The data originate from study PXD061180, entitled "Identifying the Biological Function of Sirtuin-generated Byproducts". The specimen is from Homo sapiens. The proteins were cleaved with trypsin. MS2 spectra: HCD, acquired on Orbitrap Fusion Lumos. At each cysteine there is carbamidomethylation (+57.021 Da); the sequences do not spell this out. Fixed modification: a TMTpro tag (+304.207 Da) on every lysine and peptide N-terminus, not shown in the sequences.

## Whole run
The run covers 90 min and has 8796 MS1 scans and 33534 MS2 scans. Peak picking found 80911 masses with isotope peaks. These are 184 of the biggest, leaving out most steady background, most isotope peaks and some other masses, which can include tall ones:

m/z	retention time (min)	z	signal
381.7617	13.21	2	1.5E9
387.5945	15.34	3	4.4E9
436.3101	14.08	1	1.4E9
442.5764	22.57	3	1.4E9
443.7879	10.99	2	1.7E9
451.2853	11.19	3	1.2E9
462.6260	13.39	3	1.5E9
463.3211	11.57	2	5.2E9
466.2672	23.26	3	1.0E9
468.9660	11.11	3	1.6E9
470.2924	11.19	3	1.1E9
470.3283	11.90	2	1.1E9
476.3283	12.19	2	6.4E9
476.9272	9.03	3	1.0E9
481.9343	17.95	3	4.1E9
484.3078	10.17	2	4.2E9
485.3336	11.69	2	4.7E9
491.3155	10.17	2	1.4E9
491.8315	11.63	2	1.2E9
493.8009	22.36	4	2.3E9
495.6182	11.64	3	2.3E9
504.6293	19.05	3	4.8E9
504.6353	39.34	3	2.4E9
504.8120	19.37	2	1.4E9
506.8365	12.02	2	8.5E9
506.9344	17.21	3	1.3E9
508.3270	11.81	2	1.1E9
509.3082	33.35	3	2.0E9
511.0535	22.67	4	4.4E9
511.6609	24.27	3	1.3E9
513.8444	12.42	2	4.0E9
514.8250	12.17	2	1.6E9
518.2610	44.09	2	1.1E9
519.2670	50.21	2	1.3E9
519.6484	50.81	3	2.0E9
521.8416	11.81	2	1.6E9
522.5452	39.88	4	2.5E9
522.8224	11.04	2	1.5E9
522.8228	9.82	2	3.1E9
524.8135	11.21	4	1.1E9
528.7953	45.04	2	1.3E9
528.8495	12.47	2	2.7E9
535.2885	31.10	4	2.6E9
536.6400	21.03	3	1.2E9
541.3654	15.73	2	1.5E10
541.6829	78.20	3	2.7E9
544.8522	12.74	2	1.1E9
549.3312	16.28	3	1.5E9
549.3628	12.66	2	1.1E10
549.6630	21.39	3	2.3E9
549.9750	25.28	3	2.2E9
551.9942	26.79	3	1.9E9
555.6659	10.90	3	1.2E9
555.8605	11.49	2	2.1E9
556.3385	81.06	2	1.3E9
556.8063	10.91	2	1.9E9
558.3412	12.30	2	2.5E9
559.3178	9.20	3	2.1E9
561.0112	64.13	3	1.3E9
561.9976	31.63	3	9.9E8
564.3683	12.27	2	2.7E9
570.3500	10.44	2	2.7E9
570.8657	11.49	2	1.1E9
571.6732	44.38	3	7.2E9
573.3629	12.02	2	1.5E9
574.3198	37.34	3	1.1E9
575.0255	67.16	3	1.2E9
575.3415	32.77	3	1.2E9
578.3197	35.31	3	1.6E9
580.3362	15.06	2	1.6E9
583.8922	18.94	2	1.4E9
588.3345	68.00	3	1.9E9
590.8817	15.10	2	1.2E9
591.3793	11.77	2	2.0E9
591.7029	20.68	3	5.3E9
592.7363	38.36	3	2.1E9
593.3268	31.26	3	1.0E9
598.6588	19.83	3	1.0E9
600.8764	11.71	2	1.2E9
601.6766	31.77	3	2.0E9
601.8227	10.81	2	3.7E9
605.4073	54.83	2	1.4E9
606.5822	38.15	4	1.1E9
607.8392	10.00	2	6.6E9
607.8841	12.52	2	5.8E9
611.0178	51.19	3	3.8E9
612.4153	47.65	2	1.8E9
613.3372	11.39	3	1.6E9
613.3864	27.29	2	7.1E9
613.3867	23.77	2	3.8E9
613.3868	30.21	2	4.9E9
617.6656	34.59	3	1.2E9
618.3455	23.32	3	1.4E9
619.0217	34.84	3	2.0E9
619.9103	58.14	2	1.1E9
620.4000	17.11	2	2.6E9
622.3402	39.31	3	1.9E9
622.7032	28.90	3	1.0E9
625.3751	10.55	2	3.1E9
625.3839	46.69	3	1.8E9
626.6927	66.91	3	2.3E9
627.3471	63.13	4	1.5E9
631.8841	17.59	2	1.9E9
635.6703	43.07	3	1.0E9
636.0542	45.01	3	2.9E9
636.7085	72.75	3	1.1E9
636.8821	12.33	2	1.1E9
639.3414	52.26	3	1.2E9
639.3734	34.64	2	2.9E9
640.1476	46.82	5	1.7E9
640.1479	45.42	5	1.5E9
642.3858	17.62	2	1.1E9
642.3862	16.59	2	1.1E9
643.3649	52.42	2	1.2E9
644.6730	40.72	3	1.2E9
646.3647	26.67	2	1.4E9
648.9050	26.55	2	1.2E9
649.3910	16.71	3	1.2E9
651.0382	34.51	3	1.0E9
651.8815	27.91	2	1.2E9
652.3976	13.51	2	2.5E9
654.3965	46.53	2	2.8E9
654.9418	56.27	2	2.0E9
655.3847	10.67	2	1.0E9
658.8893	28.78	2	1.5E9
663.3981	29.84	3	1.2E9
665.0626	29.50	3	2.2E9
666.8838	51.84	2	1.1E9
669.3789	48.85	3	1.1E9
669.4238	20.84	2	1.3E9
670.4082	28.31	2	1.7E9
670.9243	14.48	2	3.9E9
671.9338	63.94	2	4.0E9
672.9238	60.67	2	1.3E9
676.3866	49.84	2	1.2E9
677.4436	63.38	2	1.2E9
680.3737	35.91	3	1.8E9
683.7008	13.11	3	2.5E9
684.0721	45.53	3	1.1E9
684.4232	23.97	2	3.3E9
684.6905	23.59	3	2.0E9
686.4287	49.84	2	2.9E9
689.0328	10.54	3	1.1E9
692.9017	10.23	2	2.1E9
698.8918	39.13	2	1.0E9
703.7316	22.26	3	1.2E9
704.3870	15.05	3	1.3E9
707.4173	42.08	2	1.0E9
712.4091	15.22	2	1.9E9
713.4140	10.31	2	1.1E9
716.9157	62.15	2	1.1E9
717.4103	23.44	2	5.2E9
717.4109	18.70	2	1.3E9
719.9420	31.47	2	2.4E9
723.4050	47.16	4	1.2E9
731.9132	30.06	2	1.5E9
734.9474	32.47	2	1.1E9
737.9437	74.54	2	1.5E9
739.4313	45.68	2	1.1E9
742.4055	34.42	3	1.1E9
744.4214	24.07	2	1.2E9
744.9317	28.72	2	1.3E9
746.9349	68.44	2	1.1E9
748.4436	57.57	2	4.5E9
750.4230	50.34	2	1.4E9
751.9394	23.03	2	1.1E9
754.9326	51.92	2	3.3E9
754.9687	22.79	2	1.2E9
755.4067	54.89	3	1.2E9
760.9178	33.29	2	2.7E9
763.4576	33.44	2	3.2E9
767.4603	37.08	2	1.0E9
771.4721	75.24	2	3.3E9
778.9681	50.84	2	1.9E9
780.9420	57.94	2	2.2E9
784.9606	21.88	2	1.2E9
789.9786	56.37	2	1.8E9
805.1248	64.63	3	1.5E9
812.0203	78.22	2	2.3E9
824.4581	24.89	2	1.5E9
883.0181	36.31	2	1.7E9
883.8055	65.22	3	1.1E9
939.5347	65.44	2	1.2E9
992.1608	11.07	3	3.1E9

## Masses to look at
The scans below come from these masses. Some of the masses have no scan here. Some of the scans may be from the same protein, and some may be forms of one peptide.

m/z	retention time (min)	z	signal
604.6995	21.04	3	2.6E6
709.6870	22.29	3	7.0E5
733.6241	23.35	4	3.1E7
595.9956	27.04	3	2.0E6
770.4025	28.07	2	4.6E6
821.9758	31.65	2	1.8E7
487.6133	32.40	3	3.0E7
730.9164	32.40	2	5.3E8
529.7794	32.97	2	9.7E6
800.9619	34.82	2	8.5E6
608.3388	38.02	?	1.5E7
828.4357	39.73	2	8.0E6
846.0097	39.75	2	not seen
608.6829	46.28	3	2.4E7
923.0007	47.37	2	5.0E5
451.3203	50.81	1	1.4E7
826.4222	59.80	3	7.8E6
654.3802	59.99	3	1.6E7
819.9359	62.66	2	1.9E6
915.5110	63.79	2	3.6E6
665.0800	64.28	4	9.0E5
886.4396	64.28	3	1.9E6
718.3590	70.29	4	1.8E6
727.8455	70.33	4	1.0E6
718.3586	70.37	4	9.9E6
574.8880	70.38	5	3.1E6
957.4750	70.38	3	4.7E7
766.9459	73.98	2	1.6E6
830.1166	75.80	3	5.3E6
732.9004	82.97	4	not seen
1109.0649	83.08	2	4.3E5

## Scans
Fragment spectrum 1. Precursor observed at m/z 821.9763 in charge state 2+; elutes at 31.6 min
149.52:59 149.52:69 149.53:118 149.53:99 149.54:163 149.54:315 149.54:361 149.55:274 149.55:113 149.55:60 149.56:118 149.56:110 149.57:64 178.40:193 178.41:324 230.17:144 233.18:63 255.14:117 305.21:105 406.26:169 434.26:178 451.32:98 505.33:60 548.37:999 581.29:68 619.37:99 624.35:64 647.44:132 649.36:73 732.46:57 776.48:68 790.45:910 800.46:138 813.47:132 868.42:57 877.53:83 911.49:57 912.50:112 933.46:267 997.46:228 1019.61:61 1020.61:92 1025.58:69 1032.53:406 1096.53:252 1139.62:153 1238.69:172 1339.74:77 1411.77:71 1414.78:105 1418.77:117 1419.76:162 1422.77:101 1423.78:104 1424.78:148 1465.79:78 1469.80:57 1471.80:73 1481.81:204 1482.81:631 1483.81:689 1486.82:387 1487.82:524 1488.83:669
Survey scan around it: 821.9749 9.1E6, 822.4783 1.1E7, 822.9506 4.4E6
Matched peaks: y2-NH3 = 255.14 | intact tag = 305.21 | b1 = 406.26 | b2 = 505.33 | b3 = 619.37 | y6 = 624.35 | b4 = 732.46 | y9 = 911.49 | b7 = 1019.61
Sequences that fit: {"TVNLSVTPSPAPR": "probable"}
Source protein: Phosphatase and actin regulator 4 (PHACTR4, Q8IZ21)
Looks chimeric with: EM[+15.9949]WTEVPK, 2+, precursor 822.45. Ions: y1 = 451.32 | y2 = 548.37 | b2 = 581.29 | y3 = 647.44 | y4 = 776.48 | b4 = 868.42 | y5 = 877.53 | b5 = 997.46 | b6 = 1096.53

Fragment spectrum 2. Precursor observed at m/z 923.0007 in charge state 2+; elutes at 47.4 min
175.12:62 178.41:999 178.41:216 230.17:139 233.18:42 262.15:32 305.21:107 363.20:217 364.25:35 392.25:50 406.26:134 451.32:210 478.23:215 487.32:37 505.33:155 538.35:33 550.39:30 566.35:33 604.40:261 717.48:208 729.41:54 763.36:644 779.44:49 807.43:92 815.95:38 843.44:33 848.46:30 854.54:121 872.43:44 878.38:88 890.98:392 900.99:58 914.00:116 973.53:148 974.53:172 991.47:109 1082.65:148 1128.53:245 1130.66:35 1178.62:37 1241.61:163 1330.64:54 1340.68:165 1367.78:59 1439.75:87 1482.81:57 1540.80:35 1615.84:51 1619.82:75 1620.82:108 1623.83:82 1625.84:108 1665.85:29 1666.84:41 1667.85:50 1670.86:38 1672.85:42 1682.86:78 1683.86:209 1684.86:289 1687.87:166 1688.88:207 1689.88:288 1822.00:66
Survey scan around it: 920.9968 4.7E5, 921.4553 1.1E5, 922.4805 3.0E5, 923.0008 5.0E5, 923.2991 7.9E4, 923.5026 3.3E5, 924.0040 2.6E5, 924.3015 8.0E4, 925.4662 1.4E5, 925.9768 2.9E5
Matched peaks: y1 = 175.12 | y2 = 262.15 | intact tag = 305.21 | y3 = 363.20 | b1 = 406.26 | y4 = 478.23 | b2-H2O = 487.32 | b2 = 505.33 | b3 = 604.40 | b4 = 717.48 | y7 = 763.36 | b5 = 854.54 | y8 = 878.38 | precursor-H2O^2 = 914.00 | y9 = 991.47 | b7 = 1082.65 | y10 = 1128.53 | y11 = 1241.61 | y12 = 1340.68 | b10 = 1367.78 | y13 = 1439.75 | b11 = 1482.81
Sequences that fit: {"TVVLHIDGLDDTSR": "probable"}
Source protein: Armadillo repeat-containing protein 1 (ARMC1, Q9NVT9)

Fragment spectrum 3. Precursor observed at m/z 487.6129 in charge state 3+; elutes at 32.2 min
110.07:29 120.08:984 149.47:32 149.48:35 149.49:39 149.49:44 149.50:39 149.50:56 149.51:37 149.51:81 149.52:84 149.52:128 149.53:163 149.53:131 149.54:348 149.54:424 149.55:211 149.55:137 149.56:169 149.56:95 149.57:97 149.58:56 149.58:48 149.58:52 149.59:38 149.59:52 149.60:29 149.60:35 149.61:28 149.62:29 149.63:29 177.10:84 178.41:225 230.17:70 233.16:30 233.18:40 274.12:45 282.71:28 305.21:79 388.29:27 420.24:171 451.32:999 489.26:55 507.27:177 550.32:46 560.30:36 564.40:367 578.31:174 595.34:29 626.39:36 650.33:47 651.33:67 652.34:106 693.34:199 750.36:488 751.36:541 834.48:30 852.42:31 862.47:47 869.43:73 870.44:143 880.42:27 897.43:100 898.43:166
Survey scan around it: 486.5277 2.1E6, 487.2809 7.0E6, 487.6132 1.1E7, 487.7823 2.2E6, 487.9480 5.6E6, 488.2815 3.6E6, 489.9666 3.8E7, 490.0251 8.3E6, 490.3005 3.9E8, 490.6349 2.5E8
Matched peaks: immonium F = 120.08 | y2^2 = 282.71 | intact tag = 305.21 | b1 = 420.24 | y1 = 451.32 | b2-H2O = 489.26 | b2 = 507.27 | a3 = 550.32 | b3-H2O = 560.30 | y2 = 564.40 | b3 = 578.31 | b4 = 693.34 | b5 = 750.36 | a6 = 869.43 | b6 = 897.43
Sequences that fit: {"DSADGFLK": "secure"}
Source protein: Serotransferrin (TF, Q29443, Bos taurus), a common contaminant

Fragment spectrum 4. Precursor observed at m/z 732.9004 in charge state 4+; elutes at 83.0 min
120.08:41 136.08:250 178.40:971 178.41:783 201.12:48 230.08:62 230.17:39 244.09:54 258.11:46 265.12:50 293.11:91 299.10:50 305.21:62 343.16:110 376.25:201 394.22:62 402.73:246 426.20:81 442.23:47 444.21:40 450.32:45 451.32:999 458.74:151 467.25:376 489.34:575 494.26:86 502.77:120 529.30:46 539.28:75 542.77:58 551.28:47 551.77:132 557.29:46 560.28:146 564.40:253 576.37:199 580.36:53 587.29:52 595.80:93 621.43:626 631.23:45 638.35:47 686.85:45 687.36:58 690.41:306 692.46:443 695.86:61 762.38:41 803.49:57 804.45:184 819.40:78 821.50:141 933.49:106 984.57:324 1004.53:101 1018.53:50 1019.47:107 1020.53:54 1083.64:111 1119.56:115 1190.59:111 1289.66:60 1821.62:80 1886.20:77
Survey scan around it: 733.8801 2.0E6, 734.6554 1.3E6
Matched peaks: immonium Y = 136.08 | internal IS = 201.12 | internal DGG = 230.08 | internal NE = 244.09 | internal ADA = 258.11 | internal YE-CO = 265.12 | internal YE = 293.11 | intact tag = 305.21 | internal LDGG = 343.16 | b1 = 376.25 | y1 = 451.32 | b2 = 489.34 | y2 = 564.40 | b3 = 576.37 | y3 = 621.43 | b4 = 690.41 | y4 = 692.46 | y5-H2O = 803.49 | b5 = 804.45 | y5 = 821.50 | b6 = 933.49 | y6 = 984.57 | b7 = 1004.53 | y7 = 1083.64 | b8 = 1119.56 | b9 = 1190.59 | b10 = 1289.66
Sequences that fit: {"AISNNEADAVTLDGGLVYEAGLK": "secure"}
Source protein: Serotransferrin (TF, Q29443, Bos taurus), a common contaminant

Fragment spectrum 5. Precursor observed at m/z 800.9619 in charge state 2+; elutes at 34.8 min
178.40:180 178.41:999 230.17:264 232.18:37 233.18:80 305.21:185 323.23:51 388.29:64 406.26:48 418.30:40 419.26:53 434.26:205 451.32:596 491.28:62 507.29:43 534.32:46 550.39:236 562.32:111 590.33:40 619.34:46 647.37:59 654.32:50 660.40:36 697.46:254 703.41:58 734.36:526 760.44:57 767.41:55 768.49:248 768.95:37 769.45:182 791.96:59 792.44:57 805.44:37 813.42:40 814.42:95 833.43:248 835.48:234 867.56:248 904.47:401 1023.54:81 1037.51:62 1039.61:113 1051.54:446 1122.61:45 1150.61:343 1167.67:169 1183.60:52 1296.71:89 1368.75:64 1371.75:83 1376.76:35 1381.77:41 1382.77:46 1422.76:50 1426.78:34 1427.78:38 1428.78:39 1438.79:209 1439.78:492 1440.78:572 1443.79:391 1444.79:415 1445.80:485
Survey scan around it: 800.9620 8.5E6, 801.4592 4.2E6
Matched peaks: intact tag = 305.21 | a1 = 406.26 | b1 = 434.26 | y1 = 451.32 | b2 = 491.28 | a3 = 534.32 | y2 = 550.39 | b3 = 562.32 | b4 = 619.34 | y3 = 697.46 | b5 = 734.36 | y4 = 768.49 | precursor-H2O^2 = 791.96 | precursor-NH3^2 = 792.44 | a6 = 805.44 | b6 = 833.43 | y5 = 867.56 | b7 = 904.47 | a8 = 1023.54 | y7 = 1039.61 | b8 = 1051.54 | a9 = 1122.61 | b9 = 1150.61 | y9 = 1167.67
Sequences that fit: {"EGAGDVAFVK": "secure"}
Source protein: Serotransferrin (TF, Q29443, Bos taurus), a common contaminant

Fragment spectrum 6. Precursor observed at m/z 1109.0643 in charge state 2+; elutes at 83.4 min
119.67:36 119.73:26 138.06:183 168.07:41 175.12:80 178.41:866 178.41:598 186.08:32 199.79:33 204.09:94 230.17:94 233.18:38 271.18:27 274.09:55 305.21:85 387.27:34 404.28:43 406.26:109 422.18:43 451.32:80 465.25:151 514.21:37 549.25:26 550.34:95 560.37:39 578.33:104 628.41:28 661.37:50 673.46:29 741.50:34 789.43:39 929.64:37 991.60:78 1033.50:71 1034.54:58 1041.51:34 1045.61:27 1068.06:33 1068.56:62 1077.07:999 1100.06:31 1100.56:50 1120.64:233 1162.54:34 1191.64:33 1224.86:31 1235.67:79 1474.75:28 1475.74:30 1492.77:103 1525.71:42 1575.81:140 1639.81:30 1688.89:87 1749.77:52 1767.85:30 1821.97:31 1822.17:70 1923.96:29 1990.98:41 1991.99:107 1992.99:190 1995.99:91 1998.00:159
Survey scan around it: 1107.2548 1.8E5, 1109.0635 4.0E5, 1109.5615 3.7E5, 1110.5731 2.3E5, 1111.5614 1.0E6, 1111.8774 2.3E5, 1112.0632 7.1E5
Matched peaks: y1 = 175.12 | y2-NH3 = 271.18 | intact tag = 305.21 | y3 = 387.27 | b1 = 465.25 | a2 = 550.34 | b2 = 578.33 | y5 = 628.41 | b3-CH4SO = 661.37 | y6 = 741.50 | b4-CH4SO = 789.43 | y8 = 991.60 | b6-CH4SO = 1033.50 | precursor-CH4SO^2 = 1077.07 | precursor-H2O^2 = 1100.06 | precursor-NH3^2 = 1100.56 | y9 = 1120.64 | b7-CH4SO = 1162.54 | y10 = 1235.67 | y12-H2O = 1474.75 | y12-NH3 = 1475.74 | y12 = 1492.77 | y13-CH4SO = 1575.81 | y13 = 1639.81 | y14-CH4SO = 1688.89
Sequences that fit: {"CIM[+15.9949]QEDESYLLQVLR": "secure"}
Source protein: GTPase-activating protein and VPS9 domain-containing protein 1 (GAPVD1, Q14C86)

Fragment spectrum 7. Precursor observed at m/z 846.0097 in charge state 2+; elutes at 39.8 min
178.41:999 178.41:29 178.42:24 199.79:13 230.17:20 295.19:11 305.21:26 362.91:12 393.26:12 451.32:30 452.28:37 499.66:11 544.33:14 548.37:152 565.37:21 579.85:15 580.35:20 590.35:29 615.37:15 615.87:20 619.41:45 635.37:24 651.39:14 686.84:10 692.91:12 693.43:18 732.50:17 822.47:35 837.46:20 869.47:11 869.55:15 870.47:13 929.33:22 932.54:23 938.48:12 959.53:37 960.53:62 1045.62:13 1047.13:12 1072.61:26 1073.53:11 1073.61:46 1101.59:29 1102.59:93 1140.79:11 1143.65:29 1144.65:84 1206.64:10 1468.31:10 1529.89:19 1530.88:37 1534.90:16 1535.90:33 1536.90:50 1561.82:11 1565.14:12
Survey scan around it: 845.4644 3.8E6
Matched peaks: intact tag = 305.21 | y1 = 451.32 | b1 = 452.28 | y2 = 548.37 | b2 = 565.37 | y3 = 619.41 | b3 = 693.43 | y4 = 732.50 | b4 = 822.47 | y5 = 869.55 | b5 = 959.53 | b6 = 1072.61 | b7 = 1143.65
Sequences that fit: {"FLQEHLAPK": "secure"}
Source protein: Isovaleryl-CoA dehydrogenase, mitochondrial (IVD, P26440)

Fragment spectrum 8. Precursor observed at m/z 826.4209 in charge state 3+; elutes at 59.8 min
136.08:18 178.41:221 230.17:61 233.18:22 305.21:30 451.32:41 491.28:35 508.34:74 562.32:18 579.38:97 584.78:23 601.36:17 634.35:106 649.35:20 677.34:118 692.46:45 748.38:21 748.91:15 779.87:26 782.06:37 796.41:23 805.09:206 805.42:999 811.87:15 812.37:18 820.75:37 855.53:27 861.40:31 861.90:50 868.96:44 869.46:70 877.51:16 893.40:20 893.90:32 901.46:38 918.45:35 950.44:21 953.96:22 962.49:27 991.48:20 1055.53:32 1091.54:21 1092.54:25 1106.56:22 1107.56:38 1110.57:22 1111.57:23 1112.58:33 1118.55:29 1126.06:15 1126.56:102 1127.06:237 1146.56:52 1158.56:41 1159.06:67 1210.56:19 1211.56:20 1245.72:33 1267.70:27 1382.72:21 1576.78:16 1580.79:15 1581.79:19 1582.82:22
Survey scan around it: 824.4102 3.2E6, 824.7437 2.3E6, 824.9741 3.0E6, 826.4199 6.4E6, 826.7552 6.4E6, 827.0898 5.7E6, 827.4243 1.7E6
Matched peaks: nothing assigned
Sequences that fit: none found

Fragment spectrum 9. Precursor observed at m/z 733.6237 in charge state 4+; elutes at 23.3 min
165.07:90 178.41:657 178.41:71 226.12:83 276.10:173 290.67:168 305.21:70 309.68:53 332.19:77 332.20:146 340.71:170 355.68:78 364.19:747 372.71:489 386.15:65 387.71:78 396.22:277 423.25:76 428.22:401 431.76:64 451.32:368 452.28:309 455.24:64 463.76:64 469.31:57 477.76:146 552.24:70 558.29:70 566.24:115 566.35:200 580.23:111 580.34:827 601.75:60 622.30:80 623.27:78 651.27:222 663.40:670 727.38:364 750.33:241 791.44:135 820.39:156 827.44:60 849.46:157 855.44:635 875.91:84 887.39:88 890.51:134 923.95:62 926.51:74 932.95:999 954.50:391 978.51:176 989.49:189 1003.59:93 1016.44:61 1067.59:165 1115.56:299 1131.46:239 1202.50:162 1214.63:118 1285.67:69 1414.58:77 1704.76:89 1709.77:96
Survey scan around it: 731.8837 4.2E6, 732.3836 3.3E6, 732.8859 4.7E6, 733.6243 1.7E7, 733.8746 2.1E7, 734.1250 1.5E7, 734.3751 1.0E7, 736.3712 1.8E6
Matched peaks: internal PQ = 226.12 | internal QM[+15.9949] = 276.10 | intact tag = 305.21 | y3^2 = 332.20 | internal PQC = 386.15 | y1 = 451.32 | b1 = 452.28 | y7^2 = 558.29 | y2 = 566.35 | internal PQCGH = 580.23 | b2 = 580.34 | y14^3 = 622.30 | internal PQCGHA = 651.27 | y3 = 663.40 | b3 = 727.38 | b4-CH4SO = 791.44 | y12^2 = 820.39 | a4 = 827.44 | y5 = 849.46 | b4 = 855.44 | y13-NH3^2 = 875.91 | b5-CH4SO = 890.51 | y14-H2O^2 = 923.95 | a5 = 926.51 | y14^2 = 932.95 | b5 = 954.50 | y6 = 978.51 | y15^2 = 989.49 | b6-CH4SO = 1003.59 | b6 = 1067.59 | y7 = 1115.56 | y8 = 1214.63 | y9 = 1285.67
Sequences that fit: {"FQM[+15.9949]QVLPQCGHAVHEDAPDK": "secure"}
Source protein: Protein phosphatase methylesterase 1 (PPME1, Q9Y570)

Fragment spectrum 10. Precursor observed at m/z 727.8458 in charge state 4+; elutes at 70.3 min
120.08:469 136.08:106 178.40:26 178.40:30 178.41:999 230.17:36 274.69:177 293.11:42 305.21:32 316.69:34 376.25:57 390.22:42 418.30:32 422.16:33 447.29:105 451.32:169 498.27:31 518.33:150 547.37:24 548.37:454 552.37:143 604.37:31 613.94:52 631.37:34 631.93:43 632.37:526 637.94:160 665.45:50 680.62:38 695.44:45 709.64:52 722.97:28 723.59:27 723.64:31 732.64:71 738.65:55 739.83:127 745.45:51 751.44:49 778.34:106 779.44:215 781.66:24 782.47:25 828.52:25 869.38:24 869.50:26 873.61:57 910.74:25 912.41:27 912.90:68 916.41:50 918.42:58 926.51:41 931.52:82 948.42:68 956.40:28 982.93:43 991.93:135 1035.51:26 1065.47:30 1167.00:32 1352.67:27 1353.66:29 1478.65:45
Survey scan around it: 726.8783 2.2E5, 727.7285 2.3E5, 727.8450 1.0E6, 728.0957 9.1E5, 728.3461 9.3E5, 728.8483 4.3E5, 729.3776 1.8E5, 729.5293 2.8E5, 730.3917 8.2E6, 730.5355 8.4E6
Matched peaks: immonium F = 120.08 | y2^2 = 274.69 | intact tag = 305.21 | b1 = 376.25 | b2 = 447.29 | y1 = 451.32 | b3 = 518.33 | y2 = 548.37 | a4 = 604.37 | b4 = 632.37 | y3 = 695.44 | precursor-NH3^4 = 723.59 | y10^2 = 739.83 | a5 = 751.44 | b5 = 779.44 | y4 = 782.47 | y12^2 = 869.38 | y5 = 869.50 | y13^2 = 912.90 | b6 = 926.51 | y14^2 = 948.42 | y15-H2O^2 = 982.93 | y15^2 = 991.93 | y16^2 = 1065.47 | y10 = 1478.65
Sequences that fit: {"AAANFFSASCVPCADQSSFPK and a calcium ion in place of two protons (+37.947 Da), position not fixed by the fragments": "probable"}
Source protein: Serotransferrin (TF, Q29443, Bos taurus), a common contaminant

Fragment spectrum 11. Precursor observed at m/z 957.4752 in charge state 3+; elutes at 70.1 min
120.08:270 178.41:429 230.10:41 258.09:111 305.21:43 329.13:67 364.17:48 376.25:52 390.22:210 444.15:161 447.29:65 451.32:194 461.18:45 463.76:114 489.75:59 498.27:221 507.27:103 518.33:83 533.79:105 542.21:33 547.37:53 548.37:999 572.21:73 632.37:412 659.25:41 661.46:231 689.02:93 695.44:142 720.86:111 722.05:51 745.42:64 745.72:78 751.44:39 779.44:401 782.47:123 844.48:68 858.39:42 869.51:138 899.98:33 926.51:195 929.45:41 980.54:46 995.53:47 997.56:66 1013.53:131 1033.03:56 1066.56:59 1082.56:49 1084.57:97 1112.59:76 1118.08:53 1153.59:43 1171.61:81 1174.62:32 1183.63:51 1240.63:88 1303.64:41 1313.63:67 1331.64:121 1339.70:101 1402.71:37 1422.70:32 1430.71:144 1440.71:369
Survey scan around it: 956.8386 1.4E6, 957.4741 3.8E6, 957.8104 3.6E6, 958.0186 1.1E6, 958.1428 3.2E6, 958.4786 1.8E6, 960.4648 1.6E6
Compared with scan 10, this peptide measures about 37.95 Da lighter. Shared peaks include that scan's b4, b5, b6, y1, y2, y3, y4 and y5. Moved by the same mass, divided by the ion's charge: scan 10's y10 to 1440.71, y10^2 to 720.86.
Matched peaks: immonium F = 120.08 | internal PC-CO = 230.10 | internal PC = 258.09 | intact tag = 305.21 | internal PCA = 329.13 | b1 = 376.25 | internal PCAD = 444.15 | b2 = 447.29 | y1 = 451.32 | b3 = 518.33 | y2 = 548.37 | internal PCADQ = 572.21 | b4 = 632.37 | internal PCADQS = 659.25 | y3 = 695.44 | y10^2 = 720.86 | a5 = 751.44 | b5 = 779.44 | y4 = 782.47 | y5 = 869.51 | b6 = 926.51 | y6-NH3 = 980.54 | b7-H2O = 995.53 | y6 = 997.56 | b7 = 1013.53 | b8-H2O = 1066.56 | b8 = 1084.57 | y7 = 1112.59 | b9-H2O = 1153.59 | b9 = 1171.61 | y8 = 1183.63 | a10 = 1303.64 | b10-H2O = 1313.63 | b10 = 1331.64 | a11 = 1402.71 | y10-H2O = 1422.70 | b11 = 1430.71 | y10 = 1440.71
Sequences that fit: {"AAANFFSASCVPCADQSSFPK": "secure"}
Source protein: Serotransferrin (TF, Q29443, Bos taurus), a common contaminant

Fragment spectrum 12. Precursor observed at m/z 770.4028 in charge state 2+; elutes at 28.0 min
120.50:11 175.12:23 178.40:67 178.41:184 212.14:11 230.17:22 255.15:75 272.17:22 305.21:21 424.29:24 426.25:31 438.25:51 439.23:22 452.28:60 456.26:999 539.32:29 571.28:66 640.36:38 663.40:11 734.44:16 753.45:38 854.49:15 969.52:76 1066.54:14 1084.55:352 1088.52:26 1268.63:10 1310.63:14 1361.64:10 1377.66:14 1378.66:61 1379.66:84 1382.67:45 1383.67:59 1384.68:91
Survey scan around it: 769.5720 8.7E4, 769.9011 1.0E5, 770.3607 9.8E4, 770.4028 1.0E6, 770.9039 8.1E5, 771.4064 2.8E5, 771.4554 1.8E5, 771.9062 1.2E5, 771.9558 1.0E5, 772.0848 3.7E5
Matched peaks: y1 = 175.12 | y2-NH3 = 255.15 | y2 = 272.17 | intact tag = 305.21 | a1 = 424.29 | y4-H2O = 438.25 | y4-NH3 = 439.23 | b1 = 452.28 | y4 = 456.26 | b2 = 539.32 | y5 = 571.28 | b3 = 640.36 | b4 = 753.45 | b5 = 854.49 | b6 = 969.52 | b7-H2O = 1066.54 | b7 = 1084.55 | y10 = 1088.52 | b9 = 1268.63
Sequences that fit: {"FSTLTDDPSPR": "secure"}
Source protein: GTPase-activating protein and VPS9 domain-containing protein 1 (GAPVD1, Q14C86)

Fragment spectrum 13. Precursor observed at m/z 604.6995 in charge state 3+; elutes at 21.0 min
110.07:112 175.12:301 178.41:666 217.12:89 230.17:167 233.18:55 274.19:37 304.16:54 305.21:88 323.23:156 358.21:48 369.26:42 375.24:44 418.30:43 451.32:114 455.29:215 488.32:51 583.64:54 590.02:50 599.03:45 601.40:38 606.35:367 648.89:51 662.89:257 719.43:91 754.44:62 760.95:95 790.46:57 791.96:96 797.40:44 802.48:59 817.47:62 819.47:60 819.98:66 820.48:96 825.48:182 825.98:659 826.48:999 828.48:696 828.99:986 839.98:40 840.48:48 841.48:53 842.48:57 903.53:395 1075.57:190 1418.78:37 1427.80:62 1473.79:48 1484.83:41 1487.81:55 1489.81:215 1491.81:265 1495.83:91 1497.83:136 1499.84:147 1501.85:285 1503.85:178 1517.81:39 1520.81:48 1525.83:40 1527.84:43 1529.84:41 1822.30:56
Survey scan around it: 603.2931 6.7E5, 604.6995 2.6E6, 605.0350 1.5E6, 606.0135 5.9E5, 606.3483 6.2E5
Matched peaks: y1 = 175.12 | y2 = 274.19 | intact tag = 305.21 | y3-NH3 = 358.21 | b1^2 = 369.26 | y3 = 375.24 | b3^2 = 455.29 | y4 = 488.32 | precursor-NH3^3 = 599.03 | y5 = 601.40 | b6^2 = 606.35 | b7^2 = 662.89 | b8^2 = 719.43 | b9-H2O^2 = 760.95 | y7 = 802.48 | y8 = 903.53 | y10 = 1075.57
Sequences that fit: {"KGDTSNIITVR": "secure"}
Source protein: Threonine--tRNA ligase 2, cytoplasmic (TARS3, A2RTX5)

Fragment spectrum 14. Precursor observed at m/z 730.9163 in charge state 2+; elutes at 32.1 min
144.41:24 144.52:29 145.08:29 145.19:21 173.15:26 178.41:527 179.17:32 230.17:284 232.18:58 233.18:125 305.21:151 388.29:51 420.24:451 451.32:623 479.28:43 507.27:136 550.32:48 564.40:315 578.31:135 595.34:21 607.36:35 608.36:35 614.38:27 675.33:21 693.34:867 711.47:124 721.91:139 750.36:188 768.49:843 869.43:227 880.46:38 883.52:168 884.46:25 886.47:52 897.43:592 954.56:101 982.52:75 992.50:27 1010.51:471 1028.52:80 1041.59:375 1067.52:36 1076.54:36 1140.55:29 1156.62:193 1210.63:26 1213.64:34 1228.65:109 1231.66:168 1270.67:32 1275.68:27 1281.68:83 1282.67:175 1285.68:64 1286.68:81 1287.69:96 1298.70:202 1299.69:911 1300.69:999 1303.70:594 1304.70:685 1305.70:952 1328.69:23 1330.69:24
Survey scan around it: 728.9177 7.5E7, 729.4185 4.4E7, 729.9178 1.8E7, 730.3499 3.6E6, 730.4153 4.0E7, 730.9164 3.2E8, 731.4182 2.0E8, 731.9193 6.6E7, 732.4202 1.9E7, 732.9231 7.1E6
The same neutral mass as scan 3, at another charge and at about the same time. Recurring here: scan 3's b1, b2, b3, b4, b5, b6, y1 and y2.
Matched peaks: intact tag = 305.21 | b1 = 420.24 | y1 = 451.32 | a2 = 479.28 | b2 = 507.27 | a3 = 550.32 | y2 = 564.40 | b3 = 578.31 | b4-H2O = 675.33 | b4 = 693.34 | y3 = 711.47 | precursor-H2O^2 = 721.91 | b5 = 750.36 | y4 = 768.49 | a6 = 869.43 | y5 = 883.52 | b6 = 897.43 | y6 = 954.56 | a7 = 982.52 | b7-H2O = 992.50 | b7 = 1010.51 | y7 = 1041.59
Sequences that fit: {"DSADGFLK": "secure"}
Source protein: Serotransferrin (TF, Q29443, Bos taurus), a common contaminant

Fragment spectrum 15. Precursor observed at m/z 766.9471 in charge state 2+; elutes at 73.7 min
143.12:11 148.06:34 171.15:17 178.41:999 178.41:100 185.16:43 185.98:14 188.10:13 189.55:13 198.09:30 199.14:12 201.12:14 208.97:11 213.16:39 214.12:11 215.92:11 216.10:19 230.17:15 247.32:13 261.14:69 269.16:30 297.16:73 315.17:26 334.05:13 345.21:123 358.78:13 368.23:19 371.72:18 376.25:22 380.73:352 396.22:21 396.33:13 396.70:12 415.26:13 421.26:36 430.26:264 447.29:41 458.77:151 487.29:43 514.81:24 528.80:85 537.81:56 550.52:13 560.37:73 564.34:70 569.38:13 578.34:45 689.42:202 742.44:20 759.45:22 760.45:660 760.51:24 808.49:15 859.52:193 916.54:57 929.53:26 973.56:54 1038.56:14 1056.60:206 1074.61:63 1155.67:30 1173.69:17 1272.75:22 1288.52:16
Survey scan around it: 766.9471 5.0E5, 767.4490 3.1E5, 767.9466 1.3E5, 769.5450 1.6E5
Matched peaks: y1 = 148.06 | internal GGT-H2O = 198.09 | internal VGG = 214.12 | internal GGT = 216.10 | y2 = 261.14 | internal VGGT = 315.17 | b1 = 376.25 | b2 = 447.29 | b3 = 560.37 | b4 = 689.42 | b5-H2O = 742.44 | b5 = 760.45 | b6 = 859.52 | b7 = 916.54 | b8 = 973.56 | b9-H2O = 1056.60 | b9 = 1074.61 | b10-H2O = 1155.67 | b10 = 1173.69 | b11 = 1272.75
Sequences that fit: {"AALEAVGGTVVLE": "secure"}
Source protein: Large ribosomal subunit protein bL12m (MRPL12, P52815)

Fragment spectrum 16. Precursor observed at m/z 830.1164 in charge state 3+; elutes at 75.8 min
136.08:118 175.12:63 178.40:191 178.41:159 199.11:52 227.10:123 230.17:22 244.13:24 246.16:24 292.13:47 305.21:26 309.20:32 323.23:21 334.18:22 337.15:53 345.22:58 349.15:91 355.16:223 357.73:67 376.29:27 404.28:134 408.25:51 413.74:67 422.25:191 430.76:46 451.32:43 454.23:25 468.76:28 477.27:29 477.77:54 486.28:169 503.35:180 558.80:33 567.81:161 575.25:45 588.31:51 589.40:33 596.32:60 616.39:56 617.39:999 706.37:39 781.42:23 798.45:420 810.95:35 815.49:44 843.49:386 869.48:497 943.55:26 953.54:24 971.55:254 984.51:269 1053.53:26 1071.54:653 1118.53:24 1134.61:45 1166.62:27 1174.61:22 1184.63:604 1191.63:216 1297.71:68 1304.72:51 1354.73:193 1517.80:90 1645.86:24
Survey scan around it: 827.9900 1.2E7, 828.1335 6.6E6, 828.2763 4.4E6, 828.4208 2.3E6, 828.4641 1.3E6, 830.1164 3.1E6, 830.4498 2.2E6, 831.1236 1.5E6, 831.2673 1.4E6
Matched peaks: immonium Y = 136.08 | y1 = 175.12 | internal PE-CO = 199.11 | internal PE = 227.10 | y2 = 246.16 | internal QY = 292.13 | intact tag = 305.21 | internal YGI = 334.18 | internal PEQ-H2O = 337.15 | y3 = 345.22 | internal QYG = 349.15 | internal PEQ = 355.16 | a1 = 376.29 | b1 = 404.28 | internal PINE = 454.23 | b2 = 503.35 | internal PEQYG = 575.25 | y5 = 588.31 | a3 = 589.40 | b3 = 617.39 | y7-NH3 = 781.42 | y7 = 798.45 | a5 = 815.49 | b5 = 843.49 | y8 = 869.48 | a6 = 943.55 | b6-H2O = 953.54 | b6 = 971.55 | y9 = 984.51 | y10-H2O = 1053.53 | y10 = 1071.54 | b7 = 1134.61 | y11-H2O = 1166.62 | b8-NH3 = 1174.61 | y11 = 1184.63 | b8 = 1191.63 | y12 = 1297.71 | b9 = 1304.72 | y13 = 1354.73 | y14 = 1517.80 | y15 = 1645.86
Sequences that fit: {"VVNPEQYGIISDAPINEVAR": "secure"}
Source protein: GTPase-activating protein and VPS9 domain-containing protein 1 (GAPVD1, Q14C86)

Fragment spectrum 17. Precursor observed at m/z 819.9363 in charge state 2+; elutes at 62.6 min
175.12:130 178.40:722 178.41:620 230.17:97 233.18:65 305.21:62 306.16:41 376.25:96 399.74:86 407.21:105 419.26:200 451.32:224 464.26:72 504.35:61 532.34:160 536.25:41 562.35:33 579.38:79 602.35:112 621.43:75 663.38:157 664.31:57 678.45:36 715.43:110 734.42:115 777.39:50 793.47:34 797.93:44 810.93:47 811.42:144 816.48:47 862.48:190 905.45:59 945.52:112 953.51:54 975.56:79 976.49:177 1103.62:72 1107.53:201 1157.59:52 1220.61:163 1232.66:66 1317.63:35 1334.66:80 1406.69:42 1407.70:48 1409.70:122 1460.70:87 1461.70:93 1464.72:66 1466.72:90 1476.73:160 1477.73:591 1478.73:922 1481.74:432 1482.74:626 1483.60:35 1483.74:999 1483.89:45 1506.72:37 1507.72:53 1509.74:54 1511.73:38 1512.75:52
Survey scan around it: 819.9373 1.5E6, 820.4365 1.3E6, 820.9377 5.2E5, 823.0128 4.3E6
Matched peaks: y1 = 175.12 | intact tag = 305.21 | y2 = 306.16 | y3 = 407.21 | b1 = 419.26 | a2 = 504.35 | b2 = 532.34 | y4 = 536.25 | b3 = 663.38 | y5 = 664.31 | b4 = 734.42 | y6 = 777.39 | precursor-H2O^2 = 810.93 | precursor-NH3^2 = 811.42 | b5 = 862.48 | y7 = 905.45 | b6 = 975.56 | y8 = 976.49 | b7 = 1103.62 | y9 = 1107.53 | y10 = 1220.61 | b8 = 1232.66
Sequences that fit: {"NLMAQLQETMR": "secure"}
Source protein: GTPase-activating protein and VPS9 domain-containing protein 1 (GAPVD1, Q14C86)

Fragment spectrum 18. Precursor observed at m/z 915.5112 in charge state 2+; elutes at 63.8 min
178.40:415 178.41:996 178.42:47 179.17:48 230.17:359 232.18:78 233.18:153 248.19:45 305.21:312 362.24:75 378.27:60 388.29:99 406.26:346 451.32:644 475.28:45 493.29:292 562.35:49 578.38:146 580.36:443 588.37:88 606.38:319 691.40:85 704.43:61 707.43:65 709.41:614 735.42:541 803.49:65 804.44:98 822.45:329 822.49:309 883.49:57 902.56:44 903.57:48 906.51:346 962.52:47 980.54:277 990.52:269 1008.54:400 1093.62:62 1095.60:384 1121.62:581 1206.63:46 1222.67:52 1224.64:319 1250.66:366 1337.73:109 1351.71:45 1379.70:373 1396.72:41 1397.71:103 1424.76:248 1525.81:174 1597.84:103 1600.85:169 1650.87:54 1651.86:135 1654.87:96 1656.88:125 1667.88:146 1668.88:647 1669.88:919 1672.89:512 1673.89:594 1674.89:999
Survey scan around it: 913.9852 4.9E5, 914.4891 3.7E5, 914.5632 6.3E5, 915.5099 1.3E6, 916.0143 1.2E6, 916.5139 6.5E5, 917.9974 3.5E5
Matched peaks: intact tag = 305.21 | a1 = 378.27 | b1 = 406.26 | y1 = 451.32 | b2-H2O = 475.28 | b2 = 493.29 | y2-H2O = 562.35 | a3 = 578.38 | y2 = 580.36 | b3-H2O = 588.37 | b3 = 606.38 | y3-H2O = 691.40 | a4 = 707.43 | y3 = 709.41 | b4 = 735.42 | b5-H2O = 804.44 | b5 = 822.45 | y4 = 822.49 | precursor-H2O^2 = 906.51 | a6 = 980.54 | b6-H2O = 990.52 | b6 = 1008.54 | a7 = 1093.62 | y6 = 1095.60 | b7 = 1121.62 | y7-H2O = 1206.63 | a8 = 1222.67 | y7 = 1224.64 | b8 = 1250.66 | y8 = 1337.73 | a9 = 1351.71 | b9 = 1379.70 | y9 = 1424.76
Sequences that fit: {"TSIESWIEEK": "secure"}
Source protein: Palmitoyltransferase ZDHHC6 (ZDHHC6, Q9H6R6)

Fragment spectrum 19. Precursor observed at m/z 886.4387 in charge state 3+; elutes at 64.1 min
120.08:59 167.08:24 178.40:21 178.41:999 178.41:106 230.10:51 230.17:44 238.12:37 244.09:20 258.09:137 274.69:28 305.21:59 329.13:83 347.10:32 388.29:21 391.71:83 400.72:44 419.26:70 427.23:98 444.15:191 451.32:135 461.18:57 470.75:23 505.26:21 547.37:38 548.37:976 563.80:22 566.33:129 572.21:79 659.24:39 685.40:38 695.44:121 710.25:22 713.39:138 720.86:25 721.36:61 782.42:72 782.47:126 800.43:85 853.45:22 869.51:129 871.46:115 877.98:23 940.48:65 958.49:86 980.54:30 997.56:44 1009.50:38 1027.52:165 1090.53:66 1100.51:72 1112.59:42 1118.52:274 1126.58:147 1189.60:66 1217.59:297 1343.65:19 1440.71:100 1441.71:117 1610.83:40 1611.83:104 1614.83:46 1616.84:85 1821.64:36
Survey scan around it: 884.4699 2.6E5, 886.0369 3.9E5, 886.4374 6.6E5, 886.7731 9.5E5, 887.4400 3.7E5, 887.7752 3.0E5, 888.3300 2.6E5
Against scan 11, this peptide measures about 213.11 Da lighter. Shared peaks include scan 11's y2, y3, y4, y5, y6, y7, y10 and y10^2. Moved by the same mass: that scan's b4 to 419.26 (b1 here), b5 to 566.33 (b2 here), b6 to 713.39 (b3 here), b7 to 800.43 (b4 here), b8 to 871.46 (b5 here).
Matched peaks: immonium F = 120.08 | internal PC-CO = 230.10 | internal DQ = 244.09 | internal PC = 258.09 | y2^2 = 274.69 | intact tag = 305.21 | internal PCA = 329.13 | internal CAD = 347.10 | b1 = 419.26 | internal PCAD = 444.15 | y1 = 451.32 | y2 = 548.37 | b2 = 566.33 | internal PCADQ = 572.21 | internal PCADQS = 659.24 | a3 = 685.40 | y3 = 695.44 | b3 = 713.39 | y10^2 = 720.86 | b4-H2O = 782.42 | y4 = 782.47 | b4 = 800.43 | b5-H2O = 853.45 | y5 = 869.51 | b5 = 871.46 | b6-H2O = 940.48 | b6 = 958.49 | y6-NH3 = 980.54 | y6 = 997.56 | a7 = 1090.53 | b7-H2O = 1100.51 | y7 = 1112.59 | b7 = 1118.52 | a8 = 1189.60 | b8 = 1217.59 | y9 = 1343.65 | y10 = 1440.71 | y10 13C = 1441.71
Sequences that fit: {"NFFSASCVPCADQSSFPK": "secure"}
Source protein: Serotransferrin (TF, Q29443, Bos taurus), a common contaminant

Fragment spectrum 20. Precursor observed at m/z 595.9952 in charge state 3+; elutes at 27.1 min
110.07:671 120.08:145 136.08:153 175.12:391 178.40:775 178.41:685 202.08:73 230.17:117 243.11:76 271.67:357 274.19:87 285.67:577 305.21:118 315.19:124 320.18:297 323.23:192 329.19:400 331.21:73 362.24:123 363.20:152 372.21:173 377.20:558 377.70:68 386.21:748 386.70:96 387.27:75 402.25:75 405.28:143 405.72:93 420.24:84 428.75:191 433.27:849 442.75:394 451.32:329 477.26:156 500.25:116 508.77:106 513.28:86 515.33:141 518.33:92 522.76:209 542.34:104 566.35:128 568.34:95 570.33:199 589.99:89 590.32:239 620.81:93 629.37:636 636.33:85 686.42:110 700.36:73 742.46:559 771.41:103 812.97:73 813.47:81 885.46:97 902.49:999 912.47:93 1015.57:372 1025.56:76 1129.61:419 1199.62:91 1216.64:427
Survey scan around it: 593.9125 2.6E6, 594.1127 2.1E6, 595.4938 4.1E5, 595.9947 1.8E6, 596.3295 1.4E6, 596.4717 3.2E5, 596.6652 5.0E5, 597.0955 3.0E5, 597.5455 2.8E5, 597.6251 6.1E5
Matched peaks: immonium H = 110.07 | y1 = 175.12 | internal SN = 202.08 | internal NQ = 243.11 | y2 = 274.19 | b3^2 = 285.67 | intact tag = 305.21 | y5^2 = 315.19 | b4-H2O^2 = 320.18 | b4^2 = 329.19 | b1 = 362.24 | b5-H2O^2 = 377.20 | b5-NH3^2 = 377.70 | b5^2 = 386.21 | y3 = 387.27 | a2 = 405.28 | b2 = 433.27 | b6^2 = 442.75 | y4 = 515.33 | b7^2 = 522.76 | a3 = 542.34 | b3 = 570.33 | precursor-H2O^3 = 589.99 | precursor-NH3^3 = 590.32 | y5 = 629.37 | b9^2 = 636.33 | b10^2 = 700.36 | y6 = 742.46 | b5 = 771.41 | y7-NH3 = 885.46 | y7 = 902.49 | y8 = 1015.57 | y9 = 1129.61 | y10-NH3 = 1199.62 | y10 = 1216.64
Sequences that fit: {"GAHSNLCINQLVR": "secure"}
Source protein: Isovaleryl-CoA dehydrogenase, mitochondrial (IVD, P26440)

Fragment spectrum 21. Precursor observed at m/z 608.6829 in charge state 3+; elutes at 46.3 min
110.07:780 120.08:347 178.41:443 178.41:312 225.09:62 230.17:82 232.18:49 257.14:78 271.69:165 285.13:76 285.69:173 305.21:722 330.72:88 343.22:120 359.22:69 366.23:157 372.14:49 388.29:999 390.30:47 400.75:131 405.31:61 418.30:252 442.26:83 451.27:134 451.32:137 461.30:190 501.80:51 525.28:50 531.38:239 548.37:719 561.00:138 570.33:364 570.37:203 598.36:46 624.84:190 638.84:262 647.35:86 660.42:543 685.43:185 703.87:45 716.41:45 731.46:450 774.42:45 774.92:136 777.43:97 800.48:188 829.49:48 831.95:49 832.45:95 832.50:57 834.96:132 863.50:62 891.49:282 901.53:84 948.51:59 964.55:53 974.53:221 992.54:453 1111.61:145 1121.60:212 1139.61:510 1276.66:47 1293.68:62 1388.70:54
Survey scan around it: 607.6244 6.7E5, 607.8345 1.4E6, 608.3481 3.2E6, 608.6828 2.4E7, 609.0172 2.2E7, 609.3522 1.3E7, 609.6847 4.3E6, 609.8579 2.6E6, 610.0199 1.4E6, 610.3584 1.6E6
Matched peaks: immonium H = 110.07 | immonium F = 120.08 | internal FH-CO = 257.14 | internal FH = 285.13 | intact tag = 305.21 | y3^2 = 343.22 | a1 = 390.30 | b1 = 418.30 | b2 = 531.38 | y2 = 548.37 | internal HK = 570.37 | b8^2 = 638.84 | b3 = 660.42 | y3 = 685.43 | y9^2 = 703.87 | b4 = 731.46 | y4 = 832.50 | a5 = 863.50 | b5 = 891.49 | a6 = 964.55 | b6-H2O = 974.53 | b6 = 992.54 | a7 = 1111.61 | b7-H2O = 1121.60 | b7 = 1139.61 | b8 = 1276.66
Sequences that fit: {"LLEACTFHKP": "secure"}
Source protein: Serotransferrin (TF, Q29443, Bos taurus), a common contaminant

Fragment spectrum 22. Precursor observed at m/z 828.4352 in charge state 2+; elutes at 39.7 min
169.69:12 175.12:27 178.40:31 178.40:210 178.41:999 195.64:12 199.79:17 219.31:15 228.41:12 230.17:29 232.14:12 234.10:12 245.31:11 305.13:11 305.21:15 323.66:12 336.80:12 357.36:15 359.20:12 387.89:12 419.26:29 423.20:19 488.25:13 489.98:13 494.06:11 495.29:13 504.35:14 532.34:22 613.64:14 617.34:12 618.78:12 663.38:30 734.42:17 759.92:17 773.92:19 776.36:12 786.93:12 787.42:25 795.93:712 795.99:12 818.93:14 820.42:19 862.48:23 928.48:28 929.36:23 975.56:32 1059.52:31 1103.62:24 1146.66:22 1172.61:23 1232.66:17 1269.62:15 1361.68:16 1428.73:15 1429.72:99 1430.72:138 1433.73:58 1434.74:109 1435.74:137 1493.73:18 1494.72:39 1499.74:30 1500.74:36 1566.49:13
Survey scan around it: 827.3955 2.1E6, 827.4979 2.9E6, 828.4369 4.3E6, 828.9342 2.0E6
Matched peaks: y1 = 175.12 | y2-NH3 = 305.13 | intact tag = 305.21 | y3-CH4SO = 359.20 | b1 = 419.26 | y3 = 423.20 | y4-CH4SO = 488.25 | a2 = 504.35 | b2 = 532.34 | b3 = 663.38 | b4 = 734.42 | y6-NH3 = 776.36 | precursor-CH4SO^2 = 795.93 | precursor-H2O^2 = 818.93 | b5 = 862.48 | y8-CH4SO = 928.48 | b6 = 975.56 | y9-CH4SO = 1059.52 | b7 = 1103.62 | y10-CH4SO = 1172.61 | b8 = 1232.66
Sequences that fit: {"NLMAQLQETM[+15.9949]R isolated at M+1": "probable"}
Source protein: GTPase-activating protein and VPS9 domain-containing protein 1 (GAPVD1, Q14C86)

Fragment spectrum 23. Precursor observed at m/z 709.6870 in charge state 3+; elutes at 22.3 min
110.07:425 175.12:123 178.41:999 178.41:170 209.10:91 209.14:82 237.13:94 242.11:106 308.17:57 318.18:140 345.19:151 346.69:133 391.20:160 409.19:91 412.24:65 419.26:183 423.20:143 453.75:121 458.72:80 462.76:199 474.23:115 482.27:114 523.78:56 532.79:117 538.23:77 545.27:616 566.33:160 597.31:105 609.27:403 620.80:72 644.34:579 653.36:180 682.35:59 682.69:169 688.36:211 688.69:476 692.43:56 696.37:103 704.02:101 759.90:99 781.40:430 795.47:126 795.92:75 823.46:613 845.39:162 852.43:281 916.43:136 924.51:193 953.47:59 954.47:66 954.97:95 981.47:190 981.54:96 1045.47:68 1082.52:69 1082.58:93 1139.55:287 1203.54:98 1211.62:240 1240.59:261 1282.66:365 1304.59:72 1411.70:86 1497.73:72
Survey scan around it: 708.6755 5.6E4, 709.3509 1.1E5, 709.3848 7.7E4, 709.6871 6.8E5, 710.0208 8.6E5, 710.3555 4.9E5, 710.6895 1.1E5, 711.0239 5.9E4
Matched peaks: immonium H = 110.07 | y1 = 175.12 | internal AHV = 308.17 | y3-CH4SO = 345.19 | y7-CH4SO^2 = 391.20 | y3 = 409.19 | b1 = 419.26 | y7^2 = 423.20 | y8^2 = 458.72 | y4-CH4SO = 474.23 | y4 = 538.23 | y5-CH4SO = 545.27 | b2 = 566.33 | y5 = 609.27 | y6-CH4SO = 644.34 | b3 = 653.36 | precursor-CH4SO^3 = 688.36 | precursor-CH4SO^3 13C = 688.69 | precursor-NH3^3 = 704.02 | b12^2 = 759.90 | y7-CH4SO = 781.40 | a5 = 795.47 | b5 = 823.46 | y7 = 845.39 | y8-CH4SO = 852.43 | y8 = 916.43 | b6 = 924.51 | y9-CH4SO = 981.47 | b7 = 981.54 | y9 = 1045.47 | y10-CH4SO = 1082.52 | b8 = 1082.58 | y11-CH4SO = 1139.55 | y11 = 1203.54 | b9 = 1211.62 | y12-CH4SO = 1240.59 | b10 = 1282.66 | y12 = 1304.59 | y15-CH4SO = 1497.73
Sequences that fit: {"NFSGLTGTEAHVAESM[+15.9949]R": "secure"}
Source protein: Suppressor of cytokine signaling 6 (SOCS6, O14544)

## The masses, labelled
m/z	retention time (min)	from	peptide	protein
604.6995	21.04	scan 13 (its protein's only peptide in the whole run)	KGDTSNIITVR	TARS3 (rests on one peptide)
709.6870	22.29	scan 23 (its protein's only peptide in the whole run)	NFSGLTGTEAHVAESM[+15.9949]R	SOCS6 (rests on one peptide)
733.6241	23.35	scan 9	FQM[+15.9949]QVLPQCGHAVHEDAPDK	PPME1
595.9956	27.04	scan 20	GAHSNLCINQLVR	IVD
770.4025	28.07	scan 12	FSTLTDDPSPR	GAPVD1
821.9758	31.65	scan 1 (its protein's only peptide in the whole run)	TVNLSVTPSPAPR	PHACTR4 (rests on one peptide)
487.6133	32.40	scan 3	DSADGFLK	TF of Bos taurus, a contaminant
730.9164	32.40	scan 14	DSADGFLK	TF of Bos taurus, a contaminant
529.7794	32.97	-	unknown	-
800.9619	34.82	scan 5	EGAGDVAFVK	TF of Bos taurus, a contaminant
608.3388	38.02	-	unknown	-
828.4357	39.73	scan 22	NLMAQLQETM[+15.9949]R isolated at M+1	GAPVD1
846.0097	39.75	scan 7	FLQEHLAPK	IVD
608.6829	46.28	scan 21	LLEACTFHKP	TF of Bos taurus, a contaminant
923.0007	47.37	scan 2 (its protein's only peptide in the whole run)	TVVLHIDGLDDTSR	ARMC1 (rests on one peptide)
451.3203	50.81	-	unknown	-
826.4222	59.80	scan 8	unknown	-
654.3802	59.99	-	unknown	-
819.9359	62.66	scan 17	NLMAQLQETMR	GAPVD1
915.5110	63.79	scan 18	TSIESWIEEK	ZDHHC6
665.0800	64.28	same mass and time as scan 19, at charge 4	NFFSASCVPCADQSSFPK	TF of Bos taurus, a contaminant
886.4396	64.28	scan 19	NFFSASCVPCADQSSFPK	TF of Bos taurus, a contaminant
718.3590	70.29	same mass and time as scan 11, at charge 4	AAANFFSASCVPCADQSSFPK	TF of Bos taurus, a contaminant
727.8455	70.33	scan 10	AAANFFSASCVPCADQSSFPK and a calcium ion in place of two protons (+37.947 Da), position not fixed by the fragments	TF of Bos taurus, a contaminant
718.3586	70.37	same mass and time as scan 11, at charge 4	AAANFFSASCVPCADQSSFPK	TF of Bos taurus, a contaminant
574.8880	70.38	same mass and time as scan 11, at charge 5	AAANFFSASCVPCADQSSFPK	TF of Bos taurus, a contaminant
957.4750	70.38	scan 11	AAANFFSASCVPCADQSSFPK	TF of Bos taurus, a contaminant
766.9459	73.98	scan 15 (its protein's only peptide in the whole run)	AALEAVGGTVVLE	MRPL12 (rests on one peptide)
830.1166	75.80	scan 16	VVNPEQYGIISDAPINEVAR	GAPVD1
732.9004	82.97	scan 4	AISNNEADAVTLDGGLVYEAGLK	TF of Bos taurus, a contaminant
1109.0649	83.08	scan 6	CIM[+15.9949]QEDESYLLQVLR	GAPVD1

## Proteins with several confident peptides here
- Scans 3, 4, 5, 10, 11, 14, 19 and 21: 6 peptides of Serotransferrin (TF, Q29443, Bos taurus), a common contaminant. These scans cover residues 69-91, 167-187, 220-229, 320-327 and 695-704 of its 704 residues.
- Scans 6, 12, 16, 17 and 22: 4 peptides of GTPase-activating protein and VPS9 domain-containing protein 1 (GAPVD1, Q14C86). These scans cover residues 140-154, 319-338, 1011-1021 and 1176-1186 of its 1478 residues.
- Scans 7 and 20: 2 peptides of Isovaleryl-CoA dehydrogenase, mitochondrial (IVD, P26440). These scans cover residues 59-67 and 130-142 of its 426 residues.